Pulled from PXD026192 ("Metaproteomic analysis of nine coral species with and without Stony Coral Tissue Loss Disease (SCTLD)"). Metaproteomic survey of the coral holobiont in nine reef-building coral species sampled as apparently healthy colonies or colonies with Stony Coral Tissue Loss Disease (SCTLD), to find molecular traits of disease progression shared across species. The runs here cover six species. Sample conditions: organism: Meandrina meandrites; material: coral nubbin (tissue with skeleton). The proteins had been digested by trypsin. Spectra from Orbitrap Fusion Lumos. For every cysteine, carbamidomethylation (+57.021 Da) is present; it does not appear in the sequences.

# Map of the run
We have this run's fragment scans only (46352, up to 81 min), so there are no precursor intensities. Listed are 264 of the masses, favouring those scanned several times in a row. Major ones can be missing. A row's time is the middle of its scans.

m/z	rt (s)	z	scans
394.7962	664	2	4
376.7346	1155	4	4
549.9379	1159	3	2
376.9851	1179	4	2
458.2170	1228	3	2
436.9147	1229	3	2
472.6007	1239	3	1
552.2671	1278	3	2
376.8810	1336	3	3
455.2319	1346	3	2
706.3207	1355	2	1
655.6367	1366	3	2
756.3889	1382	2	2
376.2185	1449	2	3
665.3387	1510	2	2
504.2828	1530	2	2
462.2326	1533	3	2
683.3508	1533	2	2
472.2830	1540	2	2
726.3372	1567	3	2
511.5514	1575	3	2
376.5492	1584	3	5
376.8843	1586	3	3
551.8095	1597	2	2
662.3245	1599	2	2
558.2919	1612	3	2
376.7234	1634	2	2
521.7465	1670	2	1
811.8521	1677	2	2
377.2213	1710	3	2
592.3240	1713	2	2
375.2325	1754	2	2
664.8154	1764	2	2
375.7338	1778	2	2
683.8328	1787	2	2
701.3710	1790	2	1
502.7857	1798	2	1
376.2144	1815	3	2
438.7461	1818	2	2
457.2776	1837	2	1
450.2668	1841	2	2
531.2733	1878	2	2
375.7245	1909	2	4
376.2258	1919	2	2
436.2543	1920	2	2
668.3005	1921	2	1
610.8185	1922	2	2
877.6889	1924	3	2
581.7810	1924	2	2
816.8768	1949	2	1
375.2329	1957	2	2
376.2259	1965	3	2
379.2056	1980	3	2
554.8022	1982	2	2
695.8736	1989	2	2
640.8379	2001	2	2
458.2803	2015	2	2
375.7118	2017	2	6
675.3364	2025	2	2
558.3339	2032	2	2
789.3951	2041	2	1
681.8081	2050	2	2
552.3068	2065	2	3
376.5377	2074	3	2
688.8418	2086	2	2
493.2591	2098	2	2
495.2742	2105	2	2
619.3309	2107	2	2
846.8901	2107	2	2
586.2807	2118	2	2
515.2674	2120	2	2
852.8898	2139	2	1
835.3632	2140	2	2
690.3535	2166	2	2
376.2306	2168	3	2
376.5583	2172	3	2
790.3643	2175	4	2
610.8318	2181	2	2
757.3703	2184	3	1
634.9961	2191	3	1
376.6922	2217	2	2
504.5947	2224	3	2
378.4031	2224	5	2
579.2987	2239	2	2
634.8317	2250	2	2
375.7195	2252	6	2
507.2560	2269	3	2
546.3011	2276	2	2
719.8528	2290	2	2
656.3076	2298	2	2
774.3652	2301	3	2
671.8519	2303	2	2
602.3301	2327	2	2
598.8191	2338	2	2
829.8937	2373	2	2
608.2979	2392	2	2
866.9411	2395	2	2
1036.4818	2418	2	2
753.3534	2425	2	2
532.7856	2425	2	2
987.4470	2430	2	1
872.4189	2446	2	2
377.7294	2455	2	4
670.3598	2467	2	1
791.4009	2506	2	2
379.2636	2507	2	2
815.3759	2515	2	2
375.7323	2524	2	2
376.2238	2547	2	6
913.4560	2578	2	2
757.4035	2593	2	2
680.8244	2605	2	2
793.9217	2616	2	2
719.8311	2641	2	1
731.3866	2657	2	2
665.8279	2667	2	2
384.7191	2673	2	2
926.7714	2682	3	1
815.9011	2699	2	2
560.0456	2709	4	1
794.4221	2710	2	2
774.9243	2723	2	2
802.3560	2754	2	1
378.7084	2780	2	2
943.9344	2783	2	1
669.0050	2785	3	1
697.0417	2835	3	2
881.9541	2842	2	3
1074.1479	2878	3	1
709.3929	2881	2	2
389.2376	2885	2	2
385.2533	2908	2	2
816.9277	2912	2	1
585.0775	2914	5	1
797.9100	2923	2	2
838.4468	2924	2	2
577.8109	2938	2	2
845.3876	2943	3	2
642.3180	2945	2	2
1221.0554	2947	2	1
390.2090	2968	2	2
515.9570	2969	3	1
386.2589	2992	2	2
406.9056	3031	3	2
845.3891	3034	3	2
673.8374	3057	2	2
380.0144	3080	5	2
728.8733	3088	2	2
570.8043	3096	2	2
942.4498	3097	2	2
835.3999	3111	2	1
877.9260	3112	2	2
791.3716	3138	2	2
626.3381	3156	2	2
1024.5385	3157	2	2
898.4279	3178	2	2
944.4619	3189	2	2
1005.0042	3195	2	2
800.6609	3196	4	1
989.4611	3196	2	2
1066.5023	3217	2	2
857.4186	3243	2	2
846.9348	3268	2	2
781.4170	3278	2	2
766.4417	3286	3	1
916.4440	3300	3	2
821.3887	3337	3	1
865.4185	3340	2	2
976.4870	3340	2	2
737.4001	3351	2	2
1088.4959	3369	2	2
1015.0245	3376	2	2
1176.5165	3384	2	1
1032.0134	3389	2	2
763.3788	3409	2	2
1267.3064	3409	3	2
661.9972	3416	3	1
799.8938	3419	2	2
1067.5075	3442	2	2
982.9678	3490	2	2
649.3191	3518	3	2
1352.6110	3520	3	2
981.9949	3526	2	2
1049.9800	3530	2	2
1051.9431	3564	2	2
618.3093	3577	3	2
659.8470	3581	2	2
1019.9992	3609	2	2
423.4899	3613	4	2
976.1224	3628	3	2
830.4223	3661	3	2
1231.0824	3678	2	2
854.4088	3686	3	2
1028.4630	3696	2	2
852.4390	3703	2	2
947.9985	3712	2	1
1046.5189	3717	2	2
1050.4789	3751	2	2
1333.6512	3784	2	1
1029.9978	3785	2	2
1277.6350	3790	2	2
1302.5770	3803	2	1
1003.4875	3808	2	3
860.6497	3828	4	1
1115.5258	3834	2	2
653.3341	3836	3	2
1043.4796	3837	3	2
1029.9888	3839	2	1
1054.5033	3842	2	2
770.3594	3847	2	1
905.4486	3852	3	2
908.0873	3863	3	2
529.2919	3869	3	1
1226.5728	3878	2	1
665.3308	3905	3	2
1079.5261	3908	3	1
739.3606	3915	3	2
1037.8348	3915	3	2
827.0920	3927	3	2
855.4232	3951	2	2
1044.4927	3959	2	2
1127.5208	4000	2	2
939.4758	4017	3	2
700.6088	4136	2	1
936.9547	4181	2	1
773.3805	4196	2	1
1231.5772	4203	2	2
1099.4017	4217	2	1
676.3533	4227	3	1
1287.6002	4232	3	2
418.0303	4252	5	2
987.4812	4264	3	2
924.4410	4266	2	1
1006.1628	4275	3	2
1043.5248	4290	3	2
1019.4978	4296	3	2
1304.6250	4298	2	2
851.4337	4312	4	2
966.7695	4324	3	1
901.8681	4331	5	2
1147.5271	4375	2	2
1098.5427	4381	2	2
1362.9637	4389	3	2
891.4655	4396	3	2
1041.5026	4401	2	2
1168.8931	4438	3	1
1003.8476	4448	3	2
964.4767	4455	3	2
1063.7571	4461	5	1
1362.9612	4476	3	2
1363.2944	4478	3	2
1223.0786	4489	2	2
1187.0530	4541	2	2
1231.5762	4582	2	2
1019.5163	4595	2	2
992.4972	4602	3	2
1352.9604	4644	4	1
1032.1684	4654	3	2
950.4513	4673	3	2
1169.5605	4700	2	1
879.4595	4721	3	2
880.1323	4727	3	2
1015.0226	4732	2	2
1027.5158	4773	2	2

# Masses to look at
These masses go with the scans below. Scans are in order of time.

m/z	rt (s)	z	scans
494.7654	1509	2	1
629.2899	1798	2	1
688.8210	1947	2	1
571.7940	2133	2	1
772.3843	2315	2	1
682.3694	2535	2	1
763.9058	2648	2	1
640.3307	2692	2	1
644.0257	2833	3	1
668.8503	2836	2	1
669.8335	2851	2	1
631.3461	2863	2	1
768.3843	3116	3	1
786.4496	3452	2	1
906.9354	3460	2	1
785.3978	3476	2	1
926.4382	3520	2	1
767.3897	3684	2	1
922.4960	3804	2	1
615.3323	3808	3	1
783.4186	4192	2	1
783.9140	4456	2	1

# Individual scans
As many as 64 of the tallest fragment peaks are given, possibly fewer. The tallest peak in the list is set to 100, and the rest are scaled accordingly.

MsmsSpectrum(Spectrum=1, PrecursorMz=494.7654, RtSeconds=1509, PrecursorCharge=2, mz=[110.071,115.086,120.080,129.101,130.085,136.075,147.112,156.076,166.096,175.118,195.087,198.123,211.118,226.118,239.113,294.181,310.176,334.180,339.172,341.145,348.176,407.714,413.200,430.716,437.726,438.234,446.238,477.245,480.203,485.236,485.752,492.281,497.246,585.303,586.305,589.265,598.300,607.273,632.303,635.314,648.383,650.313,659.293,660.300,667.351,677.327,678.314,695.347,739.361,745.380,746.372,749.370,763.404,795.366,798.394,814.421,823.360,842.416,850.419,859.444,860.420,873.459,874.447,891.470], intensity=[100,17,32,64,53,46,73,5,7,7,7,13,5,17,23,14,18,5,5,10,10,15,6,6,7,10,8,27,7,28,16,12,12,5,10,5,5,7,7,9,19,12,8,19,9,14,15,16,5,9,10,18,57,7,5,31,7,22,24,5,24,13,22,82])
Ion assignments: {"immonium F": 120.080, "y1-18": 129.101, "y1-17": 130.085, "y1": 147.112, "a2": 198.123, "b2": 226.118, "y2": 294.181, "b6-18^2+": 339.172, "b3": 341.145, "b6^2+": 348.176, "b7-17^2+": 413.200, "y7-17^2+": 437.726, "y7^2+": 446.238, "y4": 492.281, "b4": 497.246, "y5": 648.383, "a6": 667.351, "b6-17": 678.314, "b6": 695.347, "y6": 763.404, "a7": 814.421, "b7": 842.416, "y7-18": 873.459, "y7-17": 874.447, "y7": 891.470}
Potential peptides:
#1 PQDRPTFK - almost certain, 99%

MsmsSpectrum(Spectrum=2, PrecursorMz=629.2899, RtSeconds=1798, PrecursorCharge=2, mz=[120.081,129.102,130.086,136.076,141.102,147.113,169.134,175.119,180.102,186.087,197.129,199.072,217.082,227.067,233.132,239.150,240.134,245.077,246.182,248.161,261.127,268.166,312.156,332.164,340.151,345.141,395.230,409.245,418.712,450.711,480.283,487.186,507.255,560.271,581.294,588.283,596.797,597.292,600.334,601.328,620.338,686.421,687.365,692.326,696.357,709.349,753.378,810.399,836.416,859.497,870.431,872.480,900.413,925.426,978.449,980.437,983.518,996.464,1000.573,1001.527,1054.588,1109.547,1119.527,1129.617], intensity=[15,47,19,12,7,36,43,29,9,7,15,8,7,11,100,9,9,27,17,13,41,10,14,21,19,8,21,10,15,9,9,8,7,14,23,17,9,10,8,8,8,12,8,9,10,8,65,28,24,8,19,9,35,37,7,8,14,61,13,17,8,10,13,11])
Ion assignments: {"y1-18": 129.102, "y1-17": 130.086, "immonium Y": 136.076, "y1": 147.113, "a2": 217.082, "b2-18": 227.067, "b2": 245.077, "y2": 246.182, "b3-18": 340.151, "internal-GSEA": 345.141, "y3": 409.245, "y8-64^2+": 418.712, "y8^2+": 450.711, "y4": 480.283, "b4-18": 487.186, "y9^2+": 507.255, "p-64^2+": 597.292, "y6": 696.357, "y7": 753.378, "y8-64": 836.416, "y8": 900.413, "y9-17": 996.464}
Potential peptides:
#1 EDIM[Oxidation]GSEAYVK - almost certain, 99%
Likely interfering peptide: M[Oxidation]LADTQGEFTK/2 at m/z 628.80, with y2 248.161, b2 261.127, b3 332.164, y3 395.230, y5 581.294, y6 709.349, y7 810.399, y8 925.426, y10 1109.547

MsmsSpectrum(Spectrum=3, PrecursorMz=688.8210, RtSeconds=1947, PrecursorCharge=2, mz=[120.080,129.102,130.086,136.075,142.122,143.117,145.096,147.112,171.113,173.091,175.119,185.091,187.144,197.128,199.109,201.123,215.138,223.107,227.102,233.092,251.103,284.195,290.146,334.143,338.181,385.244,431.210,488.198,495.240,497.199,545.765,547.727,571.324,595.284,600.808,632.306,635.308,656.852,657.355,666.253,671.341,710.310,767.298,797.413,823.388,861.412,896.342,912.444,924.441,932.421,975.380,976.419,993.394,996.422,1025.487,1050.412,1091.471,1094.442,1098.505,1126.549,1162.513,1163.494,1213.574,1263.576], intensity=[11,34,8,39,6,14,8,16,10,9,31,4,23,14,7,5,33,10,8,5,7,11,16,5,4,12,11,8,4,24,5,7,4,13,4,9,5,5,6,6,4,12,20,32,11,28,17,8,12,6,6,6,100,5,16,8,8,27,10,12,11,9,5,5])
Ion assignments: {"immonium Y": 136.075, "y1": 175.119, "a2": 223.107, "b2-18": 233.092, "b2": 251.103, "b3-18": 334.143, "y2": 338.181, "internal-TTLD": 431.210, "y4": 595.284, "y5": 710.310, "y6": 823.388, "y7": 924.441, "y8": 1025.487, "y9": 1126.549, "y10": 1213.574}
Potential peptides:
#1 YSTTTLDQEYR - almost certain, 99%

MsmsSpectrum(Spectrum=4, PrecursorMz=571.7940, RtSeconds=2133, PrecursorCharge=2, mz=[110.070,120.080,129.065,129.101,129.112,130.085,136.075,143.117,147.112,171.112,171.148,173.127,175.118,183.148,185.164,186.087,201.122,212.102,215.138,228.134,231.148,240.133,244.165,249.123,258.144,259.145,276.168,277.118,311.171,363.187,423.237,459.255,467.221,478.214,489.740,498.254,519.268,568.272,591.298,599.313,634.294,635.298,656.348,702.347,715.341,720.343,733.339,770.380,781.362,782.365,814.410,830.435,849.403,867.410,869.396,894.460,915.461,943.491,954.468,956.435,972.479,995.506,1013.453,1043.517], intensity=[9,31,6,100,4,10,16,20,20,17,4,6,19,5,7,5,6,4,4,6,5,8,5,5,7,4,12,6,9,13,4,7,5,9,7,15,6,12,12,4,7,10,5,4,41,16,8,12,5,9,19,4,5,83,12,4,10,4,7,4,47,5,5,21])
Ion assignments: {"immonium F": 120.080, "immonium R": 129.112, "immonium Y": 136.075, "a2": 143.117, "b2": 171.112, "y1": 175.118, "b3": 228.134, "internal-GTV-18": 240.133, "internal-GTV": 258.144, "b4-18": 311.171, "y3": 467.221, "y4": 568.272, "y5": 715.341, "y6": 814.410, "y7": 915.461, "y8-18": 954.468, "y8": 972.479, "y9": 1043.517}
Potential peptides:
#1 VAGTVFTYER - almost certain, 99%

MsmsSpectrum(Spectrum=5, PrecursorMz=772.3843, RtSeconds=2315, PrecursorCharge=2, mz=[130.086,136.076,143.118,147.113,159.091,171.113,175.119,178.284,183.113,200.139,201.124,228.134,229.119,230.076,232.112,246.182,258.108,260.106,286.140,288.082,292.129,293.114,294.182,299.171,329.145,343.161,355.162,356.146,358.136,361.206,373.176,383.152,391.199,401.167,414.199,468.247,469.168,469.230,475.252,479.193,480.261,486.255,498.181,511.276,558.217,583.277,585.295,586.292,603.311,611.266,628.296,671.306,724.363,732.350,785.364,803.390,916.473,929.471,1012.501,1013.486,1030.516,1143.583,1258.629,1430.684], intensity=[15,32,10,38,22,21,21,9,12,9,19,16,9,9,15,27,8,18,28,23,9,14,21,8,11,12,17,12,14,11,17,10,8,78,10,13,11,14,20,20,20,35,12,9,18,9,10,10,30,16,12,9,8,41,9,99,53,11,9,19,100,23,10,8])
Ion assignments: {"y1-17": 130.086, "a2": 143.118, "y1": 147.113, "b2": 171.113, "internal-IN-28": 200.139, "internal-DI-28": 201.124, "internal-IN": 228.134, "internal-DI": 229.119, "internal-ND": 230.076, "y2": 246.182, "internal-EQ": 258.108, "b3": 286.140, "internal-GDD": 288.082, "internal-NLA": 299.171, "internal-AEQ": 329.145, "internal-DIN": 343.161, "internal-QND": 358.136, "y3": 361.206, "b4-18": 383.152, "b4": 401.167, "y4": 475.252, "y5-18": 585.295, "y5": 603.311, "b6-17": 611.266, "b6": 628.296, "y6": 732.350, "y7": 803.390, "y8": 916.473, "y9-18": 1012.501, "y9-17": 1013.486, "y9": 1030.516, "y11": 1258.629, "y13": 1430.684}
Potential peptides:
#1 LGDDINLAEQNDVK - almost certain, 99%

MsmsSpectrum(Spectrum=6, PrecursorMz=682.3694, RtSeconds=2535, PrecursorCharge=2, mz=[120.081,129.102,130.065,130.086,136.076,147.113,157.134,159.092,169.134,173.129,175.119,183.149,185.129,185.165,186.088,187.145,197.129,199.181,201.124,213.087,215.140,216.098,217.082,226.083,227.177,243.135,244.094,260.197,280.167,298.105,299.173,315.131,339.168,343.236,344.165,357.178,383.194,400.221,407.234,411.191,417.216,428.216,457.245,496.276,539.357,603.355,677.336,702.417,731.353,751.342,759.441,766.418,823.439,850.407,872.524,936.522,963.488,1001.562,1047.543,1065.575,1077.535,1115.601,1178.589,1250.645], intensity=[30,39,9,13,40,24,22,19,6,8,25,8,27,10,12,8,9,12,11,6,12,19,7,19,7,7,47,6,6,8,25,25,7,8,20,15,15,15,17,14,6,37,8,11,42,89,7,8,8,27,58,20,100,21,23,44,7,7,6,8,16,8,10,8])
Ion assignments: {"y1-18": 129.102, "y1-17": 130.086, "immonium Y": 136.076, "y1": 147.113, "a2": 157.134, "internal-PV-28": 169.134, "b2": 185.129, "internal-AN": 186.088, "internal-PV": 197.129, "internal-EI-28": 215.140, "internal-NE-28": 216.098, "internal-NE-18": 226.083, "internal-EI": 243.135, "internal-NE": 244.094, "y2": 260.197, "b3": 299.173, "internal-ANE": 315.131, "internal-NEI-18": 339.168, "y3-64": 343.236, "internal-PVM[Oxidation]": 344.165, "internal-NEI": 357.178, "a4": 400.221, "y3": 407.234, "b4-17": 411.191, "internal-GYPV": 417.216, "b4": 428.216, "internal-PVM[Oxidation]I": 457.245, "y5-64": 539.357, "y5": 603.355, "y6-64": 702.417, "y7-64": 759.441, "y6": 766.418, "y7": 823.439, "y8-64": 872.524, "y8": 936.522, "y9-64": 1001.562, "y9": 1065.575, "y11": 1250.645}
Potential peptides:
#1 IANEIGYPVM[Oxidation]IK - almost certain, 99%

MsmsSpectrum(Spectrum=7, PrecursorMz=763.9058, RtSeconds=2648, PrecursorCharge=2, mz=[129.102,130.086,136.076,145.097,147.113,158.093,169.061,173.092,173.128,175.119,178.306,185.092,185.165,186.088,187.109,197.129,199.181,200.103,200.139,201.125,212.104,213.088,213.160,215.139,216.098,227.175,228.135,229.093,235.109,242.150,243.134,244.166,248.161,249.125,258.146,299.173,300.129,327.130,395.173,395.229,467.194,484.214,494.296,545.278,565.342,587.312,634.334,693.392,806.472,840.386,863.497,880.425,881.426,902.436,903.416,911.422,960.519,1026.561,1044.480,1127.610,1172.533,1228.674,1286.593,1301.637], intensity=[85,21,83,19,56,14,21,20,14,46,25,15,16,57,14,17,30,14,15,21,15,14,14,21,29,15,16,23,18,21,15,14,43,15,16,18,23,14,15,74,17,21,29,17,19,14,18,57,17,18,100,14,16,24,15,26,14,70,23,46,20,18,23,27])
Ion assignments: {"y1-18": 129.102, "y1-17": 130.086, "immonium Y": 136.076, "y1": 147.113, "a2": 158.093, "b2-17": 169.061, "b2": 186.088, "internal-AAG": 200.103, "internal-NT": 216.098, "internal-AGV": 228.135, "internal-NN": 229.093, "internal-GLA": 242.150, "y2": 248.161, "internal-FT": 249.125, "internal-AAGV": 299.173, "b3": 300.129, "y3": 395.229, "y4": 494.296, "y7": 693.392, "y8": 806.472, "y9": 863.497, "b9": 902.436, "y10": 1026.561}
Potential peptides:
#1 ANNTPYGLAAGVFTK as its M+3 isotope - highly likely, 90%
#2 ANNPTYGLAAGVFTK as its M+3 isotope - less likely, 5%

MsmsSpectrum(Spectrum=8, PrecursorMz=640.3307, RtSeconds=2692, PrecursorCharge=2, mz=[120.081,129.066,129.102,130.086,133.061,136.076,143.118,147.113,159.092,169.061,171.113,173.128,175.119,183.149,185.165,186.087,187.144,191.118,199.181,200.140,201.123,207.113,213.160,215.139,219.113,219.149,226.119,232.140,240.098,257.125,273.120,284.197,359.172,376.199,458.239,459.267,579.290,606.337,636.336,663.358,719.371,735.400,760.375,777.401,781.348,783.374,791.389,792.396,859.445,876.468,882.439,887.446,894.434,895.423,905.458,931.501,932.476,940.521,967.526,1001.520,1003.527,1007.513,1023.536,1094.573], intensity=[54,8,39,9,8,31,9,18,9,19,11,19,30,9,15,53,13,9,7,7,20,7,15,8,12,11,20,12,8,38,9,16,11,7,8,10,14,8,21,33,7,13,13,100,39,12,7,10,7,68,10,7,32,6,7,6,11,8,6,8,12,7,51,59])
Ion assignments: {"immonium F": 120.081, "internal-LG-28": 143.118, "b2-17": 169.061, "internal-LG": 171.113, "y1": 175.119, "b2": 186.087, "internal-AF-28": 191.118, "internal-AF": 219.113, "y2": 232.140, "b3-17": 240.098, "b3": 257.125, "y4": 459.267, "y5": 606.337, "y6": 663.358, "y7-17": 760.375, "y7": 777.401, "y8-17": 859.445, "y8": 876.468, "y9": 1023.536, "y10": 1094.573}
Potential peptides:
#1 GQAFVNGFNLGR - almost certain, 98%

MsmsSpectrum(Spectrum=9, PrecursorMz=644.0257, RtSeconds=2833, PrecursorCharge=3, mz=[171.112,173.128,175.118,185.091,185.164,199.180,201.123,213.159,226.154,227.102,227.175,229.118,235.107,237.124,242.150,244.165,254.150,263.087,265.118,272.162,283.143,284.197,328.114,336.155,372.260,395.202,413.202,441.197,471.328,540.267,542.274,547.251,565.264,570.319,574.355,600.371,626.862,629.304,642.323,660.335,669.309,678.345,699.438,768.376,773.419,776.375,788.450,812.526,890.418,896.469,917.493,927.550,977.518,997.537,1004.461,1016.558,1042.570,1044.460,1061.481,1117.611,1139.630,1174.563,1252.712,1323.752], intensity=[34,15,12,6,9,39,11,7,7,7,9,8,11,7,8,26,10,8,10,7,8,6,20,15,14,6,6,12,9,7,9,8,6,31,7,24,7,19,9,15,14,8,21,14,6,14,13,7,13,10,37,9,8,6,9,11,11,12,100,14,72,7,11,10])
Ion assignments: {"b2": 171.112, "y2-18": 226.154, "b3": 242.150, "y2": 244.165, "internal-PDD": 328.114, "internal-TYA": 336.155, "y3": 372.260, "internal-LPDD": 441.197, "y4": 471.328, "internal-PDDLV": 540.267, "y10^2+": 570.319, "y5": 600.371, "y11^2+": 626.862, "b7-18": 660.335, "internal-PDDLVE": 669.309, "b7": 678.345, "y6": 699.438, "b8-18": 773.419, "y7": 812.526, "y8": 927.550, "y9": 1042.570, "y10": 1139.630, "y11": 1252.712, "y12": 1323.752}
Potential peptides:
#1 IGATTYALPDDLVEVKPK - almost certain, 99%
Likely interfering peptide: LIGNNFSFGYR/2 at m/z 644.33, with y1 175.118, b2 227.175, b3 284.197, y3 395.202, y4 542.274, y5 629.304, y6 776.375, y7 890.418, y8 1004.461, y9 1061.481, y10 1174.563

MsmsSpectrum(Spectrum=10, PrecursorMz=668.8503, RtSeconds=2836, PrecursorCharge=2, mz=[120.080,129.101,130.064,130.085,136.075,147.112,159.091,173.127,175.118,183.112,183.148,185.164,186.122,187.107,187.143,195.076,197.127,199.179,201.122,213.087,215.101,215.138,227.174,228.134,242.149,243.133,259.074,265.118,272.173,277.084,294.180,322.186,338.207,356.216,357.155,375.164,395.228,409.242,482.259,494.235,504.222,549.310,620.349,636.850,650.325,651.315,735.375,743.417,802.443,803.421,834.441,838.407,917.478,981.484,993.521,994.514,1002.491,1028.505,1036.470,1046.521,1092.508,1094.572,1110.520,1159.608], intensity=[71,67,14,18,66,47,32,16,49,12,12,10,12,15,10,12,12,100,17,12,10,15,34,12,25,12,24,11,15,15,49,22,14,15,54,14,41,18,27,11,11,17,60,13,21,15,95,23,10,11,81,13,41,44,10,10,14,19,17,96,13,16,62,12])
Ion assignments: {"immonium F": 120.080, "y1": 175.118, "a2": 199.179, "b2": 227.174, "y2": 322.186, "b3-18": 338.207, "b3": 356.216, "y4": 549.310, "y5": 620.349, "p-64^2+": 636.850, "y6": 735.375, "y7": 834.441, "y8-64": 917.478, "y8": 981.484, "y9-64": 1046.521, "y9-18": 1092.508, "y9": 1110.520, "y10-64": 1159.608}
Potential peptides:
#1 IIEM[Oxidation]VDANIFR - almost certain, 99%

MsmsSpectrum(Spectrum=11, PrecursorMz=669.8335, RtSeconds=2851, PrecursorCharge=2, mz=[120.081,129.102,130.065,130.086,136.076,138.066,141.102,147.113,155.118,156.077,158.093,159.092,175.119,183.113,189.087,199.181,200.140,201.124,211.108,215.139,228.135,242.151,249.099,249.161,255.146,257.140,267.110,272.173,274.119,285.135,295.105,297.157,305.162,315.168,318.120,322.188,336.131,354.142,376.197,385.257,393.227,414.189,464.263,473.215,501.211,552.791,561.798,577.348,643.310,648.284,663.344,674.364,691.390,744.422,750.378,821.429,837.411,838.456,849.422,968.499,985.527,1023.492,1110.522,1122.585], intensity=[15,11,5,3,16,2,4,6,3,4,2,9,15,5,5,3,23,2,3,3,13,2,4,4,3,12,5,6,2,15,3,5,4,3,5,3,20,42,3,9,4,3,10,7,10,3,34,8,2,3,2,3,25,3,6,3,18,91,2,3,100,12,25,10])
Ion assignments: {"immonium F": 120.081, "y1-17": 158.093, "y1": 175.119, "a2": 189.087, "internal-NL-28": 200.140, "internal-NL": 228.135, "internal-EH-18": 249.099, "internal-HF-28": 257.140, "internal-EH": 267.110, "internal-HF": 285.135, "y2-17": 305.162, "y2": 322.188, "b3-18": 336.131, "b3": 354.142, "y3-17": 376.197, "y3": 393.227, "y4": 464.263, "a4": 473.215, "b4": 501.211, "y9^2+": 561.798, "y5": 577.348, "b5": 648.284, "y6-17": 674.364, "y6": 691.390, "y7-17": 821.429, "y7": 838.456, "y8-17": 968.499, "y8": 985.527, "y9": 1122.585}
Potential peptides:
#1 SEHFFNLAAFR - almost certain, 99%

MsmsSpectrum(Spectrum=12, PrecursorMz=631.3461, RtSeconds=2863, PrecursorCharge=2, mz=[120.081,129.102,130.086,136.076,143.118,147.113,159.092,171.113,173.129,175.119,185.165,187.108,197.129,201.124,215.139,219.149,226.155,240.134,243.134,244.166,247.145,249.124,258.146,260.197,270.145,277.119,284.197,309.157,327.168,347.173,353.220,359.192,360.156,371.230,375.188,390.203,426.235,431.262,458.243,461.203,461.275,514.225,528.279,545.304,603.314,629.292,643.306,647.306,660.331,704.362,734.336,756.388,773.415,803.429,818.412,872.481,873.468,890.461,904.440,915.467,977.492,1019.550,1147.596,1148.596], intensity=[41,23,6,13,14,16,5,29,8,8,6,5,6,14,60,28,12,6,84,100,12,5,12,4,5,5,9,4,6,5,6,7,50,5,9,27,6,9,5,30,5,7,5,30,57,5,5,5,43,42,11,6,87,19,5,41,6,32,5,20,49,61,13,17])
Ion assignments: {"immonium F": 120.081, "y1-18": 129.102, "y1-17": 130.086, "y1": 147.113, "a2": 215.139, "internal-FV-28": 219.149, "b2": 243.134, "internal-FV": 247.145, "internal-EF-28": 249.124, "y2": 260.197, "internal-EF": 277.119, "b3": 390.203, "y4": 431.262, "y5-17": 528.279, "y5": 545.304, "y6-17": 643.306, "y6": 660.331, "y7-17": 756.388, "y7": 773.415, "y8": 872.481, "y9": 1019.550, "y10": 1148.596}
Potential peptides:
#1 LEFVLDNGNLK - almost certain, 99%

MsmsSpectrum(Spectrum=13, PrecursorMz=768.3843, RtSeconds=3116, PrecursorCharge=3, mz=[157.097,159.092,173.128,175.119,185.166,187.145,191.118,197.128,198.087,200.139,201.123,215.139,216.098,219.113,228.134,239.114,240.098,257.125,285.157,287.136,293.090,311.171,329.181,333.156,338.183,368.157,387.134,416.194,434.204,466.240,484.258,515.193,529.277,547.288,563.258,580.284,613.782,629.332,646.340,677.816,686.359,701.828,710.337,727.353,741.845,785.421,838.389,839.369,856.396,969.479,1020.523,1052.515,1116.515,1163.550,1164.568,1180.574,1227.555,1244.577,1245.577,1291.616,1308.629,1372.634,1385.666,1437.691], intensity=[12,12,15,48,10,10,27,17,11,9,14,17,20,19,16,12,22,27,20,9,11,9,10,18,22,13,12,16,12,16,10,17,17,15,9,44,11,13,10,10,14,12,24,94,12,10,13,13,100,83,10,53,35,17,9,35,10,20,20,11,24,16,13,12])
Ion assignments: {"internal-VG": 157.097, "y1": 175.119, "internal-TL-28": 187.145, "a2": 191.118, "internal-TL-18": 197.128, "internal-NT-18": 198.087, "internal-VQ-28": 200.139, "internal-TL": 215.139, "internal-NT": 216.098, "b2": 219.113, "internal-VQ": 228.134, "internal-QQ": 257.125, "internal-GVQ": 285.157, "internal-ANT": 287.136, "internal-NTL-18": 311.171, "internal-NTL": 329.181, "b3": 333.156, "y2": 338.183, "b4-18": 416.194, "b4": 434.204, "y3": 466.240, "b5-18": 529.277, "b5": 547.288, "y4-17": 563.258, "y4": 580.284, "b6-17": 629.332, "y5": 727.353, "b8-17": 785.421, "y6-18": 838.389, "y6-17": 839.369, "y6": 856.396, "y7": 969.479, "y8-64": 1052.515, "y8": 1116.515, "y9-18": 1227.555}
Potential peptides:
#1 FANTLVGVQQEM[Oxidation]LEFNQYR - highly likely, 90%

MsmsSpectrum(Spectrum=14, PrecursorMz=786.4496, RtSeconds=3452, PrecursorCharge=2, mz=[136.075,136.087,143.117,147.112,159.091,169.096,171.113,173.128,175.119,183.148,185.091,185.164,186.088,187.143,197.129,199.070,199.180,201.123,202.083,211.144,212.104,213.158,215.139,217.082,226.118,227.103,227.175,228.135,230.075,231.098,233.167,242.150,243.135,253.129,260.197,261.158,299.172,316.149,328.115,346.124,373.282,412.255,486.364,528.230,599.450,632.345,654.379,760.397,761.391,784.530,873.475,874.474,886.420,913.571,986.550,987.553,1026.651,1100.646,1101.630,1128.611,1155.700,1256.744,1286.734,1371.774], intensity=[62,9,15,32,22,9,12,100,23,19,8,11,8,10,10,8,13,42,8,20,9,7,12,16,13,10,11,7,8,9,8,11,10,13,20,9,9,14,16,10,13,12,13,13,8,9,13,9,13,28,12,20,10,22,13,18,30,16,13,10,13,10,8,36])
Ion assignments: {"y1": 147.112, "a2": 173.128, "b2": 201.123, "y2": 260.197, "internal-GQI": 299.172, "b3": 316.149, "internal-DTE-18": 328.115, "internal-DTE": 346.124, "y3": 373.282, "internal-GQIL": 412.255, "y4": 486.364, "b5-18": 528.230, "y5": 599.450, "y7": 784.530, "y8": 913.571, "y9": 1026.651, "y10": 1155.700, "y11": 1256.744, "y12": 1371.774}
Potential peptides:
#1 TVDTELEGQILLLK - almost certain, 99%

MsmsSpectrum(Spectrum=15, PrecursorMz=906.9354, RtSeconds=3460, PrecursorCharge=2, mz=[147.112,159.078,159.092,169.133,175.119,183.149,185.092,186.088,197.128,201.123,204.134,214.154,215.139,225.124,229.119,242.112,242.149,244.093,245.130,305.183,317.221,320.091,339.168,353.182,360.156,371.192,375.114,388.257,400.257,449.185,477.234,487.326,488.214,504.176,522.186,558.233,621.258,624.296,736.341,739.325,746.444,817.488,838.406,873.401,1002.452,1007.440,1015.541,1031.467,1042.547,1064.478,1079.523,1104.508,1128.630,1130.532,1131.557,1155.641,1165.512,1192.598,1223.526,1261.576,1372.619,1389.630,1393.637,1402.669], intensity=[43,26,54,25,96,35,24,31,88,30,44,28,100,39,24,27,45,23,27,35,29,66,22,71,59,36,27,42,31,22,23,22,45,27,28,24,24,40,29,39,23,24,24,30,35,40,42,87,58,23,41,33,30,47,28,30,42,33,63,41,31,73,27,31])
Ion assignments: {"y1": 147.112, "y2": 204.134, "y3": 317.221, "b4": 375.114, "y4": 388.257, "y5": 487.326, "b5-18": 504.176, "b5": 522.186, "b6": 621.258, "y8": 746.444, "y9": 817.488, "y11-64": 1015.541, "y11": 1079.523, "y12-64": 1128.630}
Potential peptides:
#1 N[Deamidated]GDSFVLDM[Oxidation]ATSAVALGK - highly likely, 95%

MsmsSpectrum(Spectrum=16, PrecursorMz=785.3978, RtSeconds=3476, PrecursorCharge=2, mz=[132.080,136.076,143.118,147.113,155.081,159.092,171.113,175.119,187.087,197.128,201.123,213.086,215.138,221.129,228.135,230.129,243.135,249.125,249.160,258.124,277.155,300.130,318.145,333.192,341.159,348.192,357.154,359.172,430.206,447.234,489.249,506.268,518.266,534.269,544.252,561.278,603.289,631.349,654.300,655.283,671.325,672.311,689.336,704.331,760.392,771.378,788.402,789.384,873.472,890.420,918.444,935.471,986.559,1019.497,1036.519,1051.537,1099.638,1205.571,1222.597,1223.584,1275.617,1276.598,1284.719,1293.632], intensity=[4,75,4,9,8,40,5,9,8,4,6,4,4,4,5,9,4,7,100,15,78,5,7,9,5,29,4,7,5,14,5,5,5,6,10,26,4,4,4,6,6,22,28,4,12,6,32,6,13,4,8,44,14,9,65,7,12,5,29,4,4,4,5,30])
Ion assignments: {"immonium Y": 136.076, "y1": 147.113, "immonium W": 159.092, "internal-VQ": 228.135, "internal-AW-28": 230.129, "a2": 249.160, "internal-AW": 258.124, "b2": 277.155, "y2": 333.192, "internal-AWT-18": 341.159, "b3": 348.192, "internal-QNN": 357.154, "internal-AWT": 359.172, "y3-17": 430.206, "y3": 447.234, "b4": 534.269, "y4-17": 544.252, "y4": 561.278, "y9-17^2+": 603.289, "y5-17": 672.311, "y5": 689.336, "y6-17": 771.378, "y6": 788.402, "y7-17": 918.444, "y7": 935.471, "y8-17": 1019.497, "y8": 1036.519, "y9-17": 1205.571, "y9": 1222.597, "y10-18": 1275.617, "y10-17": 1276.598, "y10": 1293.632}
Potential peptides:
#1 YLAWTFVQNNWK - almost certain, 99%

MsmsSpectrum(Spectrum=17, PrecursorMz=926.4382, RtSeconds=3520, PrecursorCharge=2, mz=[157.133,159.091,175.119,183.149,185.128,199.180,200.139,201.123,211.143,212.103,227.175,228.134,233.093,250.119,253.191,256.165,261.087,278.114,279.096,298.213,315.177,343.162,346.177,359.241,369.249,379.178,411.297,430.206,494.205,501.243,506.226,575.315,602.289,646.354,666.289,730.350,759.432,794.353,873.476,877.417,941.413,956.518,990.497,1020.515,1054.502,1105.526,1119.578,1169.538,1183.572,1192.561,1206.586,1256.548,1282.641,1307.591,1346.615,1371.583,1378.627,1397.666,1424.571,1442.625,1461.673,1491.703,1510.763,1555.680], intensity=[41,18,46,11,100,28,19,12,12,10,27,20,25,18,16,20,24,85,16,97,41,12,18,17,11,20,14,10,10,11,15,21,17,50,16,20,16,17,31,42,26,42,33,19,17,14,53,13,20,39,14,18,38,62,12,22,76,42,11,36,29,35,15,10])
Ion assignments: {"y1": 175.119, "a2": 250.119, "b2-17": 261.087, "b2": 278.114, "internal-NID": 343.162, "y3": 359.241, "b4": 506.226, "y5": 575.315, "y6": 646.354, "y7": 759.432, "y8": 873.476, "y9-64": 956.518, "y9": 1020.515, "y10-64": 1119.578, "y10": 1183.572, "y11-64": 1282.641, "y12-64": 1397.666, "y12": 1461.673, "y13-64": 1510.763}
Potential peptides:
#1 YNIDYYM[Oxidation]NLASELAR - almost certain, 99%

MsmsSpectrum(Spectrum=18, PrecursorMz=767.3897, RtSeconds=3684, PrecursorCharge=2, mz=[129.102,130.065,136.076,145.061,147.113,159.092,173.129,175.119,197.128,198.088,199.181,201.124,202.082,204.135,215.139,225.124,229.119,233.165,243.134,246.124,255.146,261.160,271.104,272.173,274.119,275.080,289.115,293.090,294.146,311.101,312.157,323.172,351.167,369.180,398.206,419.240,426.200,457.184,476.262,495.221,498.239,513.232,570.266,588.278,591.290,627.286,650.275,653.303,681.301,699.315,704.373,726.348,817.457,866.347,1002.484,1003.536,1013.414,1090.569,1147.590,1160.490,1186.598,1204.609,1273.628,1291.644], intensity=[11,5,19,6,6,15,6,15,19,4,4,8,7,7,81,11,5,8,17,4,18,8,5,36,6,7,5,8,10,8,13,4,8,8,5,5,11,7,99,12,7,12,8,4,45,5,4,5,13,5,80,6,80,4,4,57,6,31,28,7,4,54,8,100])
Ion assignments: {"internal-SG": 145.061, "immonium W": 159.092, "internal-LS-28": 173.129, "y1": 175.119, "internal-LS": 201.124, "internal-SGG": 202.082, "a2": 215.139, "b2-18": 225.124, "internal-LD": 229.119, "b2": 243.134, "internal-SW-28": 246.124, "y2-17": 255.146, "y2": 272.173, "internal-SW": 274.119, "internal-SGGS": 289.115, "b3-18": 312.157, "b4-18": 369.180, "y3": 419.240, "b5-18": 426.200, "y4": 476.262, "b6-18": 513.232, "y5": 591.290, "b7-18": 699.315, "y6": 704.373, "y7": 817.457, "y8": 1003.536, "y9": 1090.569, "y10": 1147.590, "y11-18": 1186.598, "y11": 1204.609, "y12-18": 1273.628, "y12": 1291.644}
Potential peptides:
#1 ELSGGSWLLDGFPR - almost certain, 99%

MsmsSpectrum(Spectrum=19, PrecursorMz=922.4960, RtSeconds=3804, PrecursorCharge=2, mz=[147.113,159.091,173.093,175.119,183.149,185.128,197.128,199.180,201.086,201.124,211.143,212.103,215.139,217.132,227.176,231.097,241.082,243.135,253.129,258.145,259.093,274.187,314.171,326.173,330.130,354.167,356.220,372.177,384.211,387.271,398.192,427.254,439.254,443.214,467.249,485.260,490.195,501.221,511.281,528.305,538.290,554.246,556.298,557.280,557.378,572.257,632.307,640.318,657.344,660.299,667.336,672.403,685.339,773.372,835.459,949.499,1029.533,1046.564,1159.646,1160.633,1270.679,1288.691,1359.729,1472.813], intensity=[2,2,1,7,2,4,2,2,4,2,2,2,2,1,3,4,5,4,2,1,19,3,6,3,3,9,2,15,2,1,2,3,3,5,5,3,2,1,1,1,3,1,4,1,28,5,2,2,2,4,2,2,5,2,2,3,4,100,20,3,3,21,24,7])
Ion assignments: {"internal-AE-28": 173.093, "y1": 175.119, "internal-IP-28": 183.149, "internal-LA": 185.128, "internal-LL-28": 199.180, "internal-AE": 201.086, "internal-IP": 211.143, "internal-PN": 212.103, "internal-EL-28": 215.139, "internal-LL": 227.176, "a2": 231.097, "b2-18": 241.082, "internal-EL": 243.135, "b2": 259.093, "y2": 274.187, "internal-LAE": 314.171, "b3-18": 354.167, "internal-ELL": 356.220, "b3": 372.177, "y3": 387.271, "internal-ELLA": 427.254, "b4-18": 467.249, "b4": 485.260, "internal-PNYD": 490.195, "a5": 528.305, "b5-18": 538.290, "b5": 556.298, "y5": 557.378, "a6": 657.344, "internal-PNYDGL": 660.299, "b6-18": 667.336, "y6": 672.403, "b6": 685.339, "y9-17": 1029.533, "y9": 1046.564, "y10": 1159.646, "y11-18": 1270.679, "y11": 1288.691, "y12": 1359.729, "y13": 1472.813}
Potential peptides:
#1 EELLAEIPNYDGLIVR - almost certain, 99%

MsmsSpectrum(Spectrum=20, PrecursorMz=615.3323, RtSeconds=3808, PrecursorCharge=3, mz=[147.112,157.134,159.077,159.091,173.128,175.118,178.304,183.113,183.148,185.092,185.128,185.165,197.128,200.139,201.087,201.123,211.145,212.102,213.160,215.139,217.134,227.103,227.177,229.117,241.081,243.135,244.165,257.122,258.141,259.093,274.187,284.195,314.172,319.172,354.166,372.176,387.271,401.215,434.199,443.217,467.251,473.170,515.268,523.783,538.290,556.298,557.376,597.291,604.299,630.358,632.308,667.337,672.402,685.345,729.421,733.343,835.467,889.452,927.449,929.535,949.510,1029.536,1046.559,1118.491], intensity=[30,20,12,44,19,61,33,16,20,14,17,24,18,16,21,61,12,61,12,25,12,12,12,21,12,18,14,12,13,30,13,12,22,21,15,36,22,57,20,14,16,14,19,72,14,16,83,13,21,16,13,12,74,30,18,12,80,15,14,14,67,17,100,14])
The same neutral mass as scan 19, at another charge and at about the same time. The peaks in common include scan 19's b5, b6, y1, y2, y3, y5, y6 and y9.
Ion assignments: {"internal-LA-28": 157.134, "y1": 175.118, "internal-IP-28": 183.148, "internal-LA": 185.128, "internal-IV-28": 185.165, "internal-AE": 201.087, "internal-IP": 211.145, "internal-PN": 212.102, "internal-IV": 213.160, "internal-EL-28": 215.139, "internal-LL": 227.177, "b2-18": 241.081, "internal-EL": 243.135, "b2": 259.093, "y2": 274.187, "internal-GLI": 284.195, "internal-LAE": 314.172, "b3-18": 354.166, "b3": 372.176, "y3": 387.271, "b4-18": 467.251, "y9-17^2+": 515.268, "y9^2+": 523.783, "b5-18": 538.290, "b5": 556.298, "y5": 557.376, "b6-18": 667.337, "y6": 672.402, "b6": 685.345, "y7": 835.467, "y8": 949.510, "y9-17": 1029.536, "y9": 1046.559}
Potential peptides:
#1 EELLAEIPNYDGLIVR - almost certain, 99%

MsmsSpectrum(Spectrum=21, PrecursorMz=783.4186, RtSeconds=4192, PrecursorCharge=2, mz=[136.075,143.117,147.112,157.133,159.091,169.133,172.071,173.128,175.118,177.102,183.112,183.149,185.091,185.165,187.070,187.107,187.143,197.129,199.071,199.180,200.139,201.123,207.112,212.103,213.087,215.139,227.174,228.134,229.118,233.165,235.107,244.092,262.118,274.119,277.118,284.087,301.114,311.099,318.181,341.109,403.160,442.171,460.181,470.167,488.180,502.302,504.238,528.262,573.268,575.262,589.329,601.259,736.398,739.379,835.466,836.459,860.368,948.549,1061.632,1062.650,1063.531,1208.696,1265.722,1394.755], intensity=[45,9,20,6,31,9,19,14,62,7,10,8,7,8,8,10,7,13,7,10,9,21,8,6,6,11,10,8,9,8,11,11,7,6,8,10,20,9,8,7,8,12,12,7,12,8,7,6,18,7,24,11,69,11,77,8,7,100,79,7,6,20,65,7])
Ion assignments: {"b2": 172.071, "y1": 175.118, "internal-GE": 187.070, "internal-SV": 187.107, "internal-LL-28": 199.180, "internal-ID-28": 201.123, "internal-FS-28": 207.112, "internal-LL": 227.174, "internal-ID": 229.118, "internal-FS": 235.107, "internal-GEG": 244.092, "b3-17": 284.087, "b3": 301.114, "internal-GFL": 318.181, "b4-17": 341.109, "b5-17": 488.180, "y4": 502.302, "y5": 589.329, "b6-17": 601.259, "y6": 736.398, "y7": 835.466, "y8": 948.549, "y9": 1061.632, "y10": 1208.696, "y11": 1265.722, "y12": 1394.755}
Potential peptides:
#1 NGEGFLLVFSVIDR - almost certain, 99%

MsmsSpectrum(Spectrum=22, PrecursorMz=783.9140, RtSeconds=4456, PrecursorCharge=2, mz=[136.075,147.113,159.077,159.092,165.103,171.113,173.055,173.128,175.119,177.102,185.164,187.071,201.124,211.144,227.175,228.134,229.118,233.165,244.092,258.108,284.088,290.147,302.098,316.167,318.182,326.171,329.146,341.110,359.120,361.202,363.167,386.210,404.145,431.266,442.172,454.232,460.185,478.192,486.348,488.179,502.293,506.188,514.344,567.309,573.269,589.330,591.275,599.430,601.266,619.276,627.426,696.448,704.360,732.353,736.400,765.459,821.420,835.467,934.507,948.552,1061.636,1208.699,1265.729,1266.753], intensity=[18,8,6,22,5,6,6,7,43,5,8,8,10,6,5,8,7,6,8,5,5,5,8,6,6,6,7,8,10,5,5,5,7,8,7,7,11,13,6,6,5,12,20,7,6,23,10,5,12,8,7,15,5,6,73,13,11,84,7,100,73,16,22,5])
Against scan 21, the neutral mass is about 0.99 Da heavier. Recurring here: that scan's y4, y5, y6, y7, y8, y9, y10 and y11. Shifted by that mass: that scan's b2 to 173.055, b3 to 302.098.
Ion assignments: {"internal-GE-28": 159.077, "b2": 173.055, "y1": 175.119, "internal-GE": 187.071, "internal-ID-28": 201.124, "internal-LL": 227.175, "internal-ID": 229.118, "internal-GEG": 244.092, "b3-18": 284.088, "y2": 290.147, "b3": 302.098, "internal-GFL": 318.182, "b4-18": 341.110, "b4": 359.120, "internal-GFLL": 431.266, "a5": 478.192, "b5-18": 488.179, "y4": 502.293, "b5": 506.188, "y5": 589.330, "a6": 591.275, "b6-18": 601.266, "b6": 619.276, "a7": 704.360, "b7": 732.353, "y6": 736.400, "y7": 835.467, "y8": 948.552, "y9": 1061.636, "y10": 1208.699, "y11": 1265.729}
Potential peptides:
#1 N[Deamidated]GEGFLLVFSVIDR - almost certain, 99%

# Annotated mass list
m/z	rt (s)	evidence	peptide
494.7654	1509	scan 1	PQDRPTFK
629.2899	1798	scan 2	EDIM[Oxidation]GSEAYVK
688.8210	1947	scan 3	YSTTTLDQEYR
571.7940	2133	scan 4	VAGTVFTYER
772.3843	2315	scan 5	LGDDINLAEQNDVK
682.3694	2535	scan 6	IANEIGYPVM[Oxidation]IK
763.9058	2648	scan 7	ANNTPYGLAAGVFTK as its M+3 isotope
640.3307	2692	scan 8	GQAFVNGFNLGR
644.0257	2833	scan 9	IGATTYALPDDLVEVKPK
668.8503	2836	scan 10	IIEM[Oxidation]VDANIFR
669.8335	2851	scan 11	SEHFFNLAAFR
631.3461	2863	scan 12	LEFVLDNGNLK
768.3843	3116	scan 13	FANTLVGVQQEM[Oxidation]LEFNQYR
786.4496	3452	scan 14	TVDTELEGQILLLK
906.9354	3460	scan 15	N[Deamidated]GDSFVLDM[Oxidation]ATSAVALGK
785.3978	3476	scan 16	YLAWTFVQNNWK
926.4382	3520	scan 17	YNIDYYM[Oxidation]NLASELAR
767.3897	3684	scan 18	ELSGGSWLLDGFPR
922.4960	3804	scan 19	EELLAEIPNYDGLIVR
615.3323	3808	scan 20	EELLAEIPNYDGLIVR
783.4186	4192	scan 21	NGEGFLLVFSVIDR
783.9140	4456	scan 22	N[Deamidated]GEGFLLVFSVIDR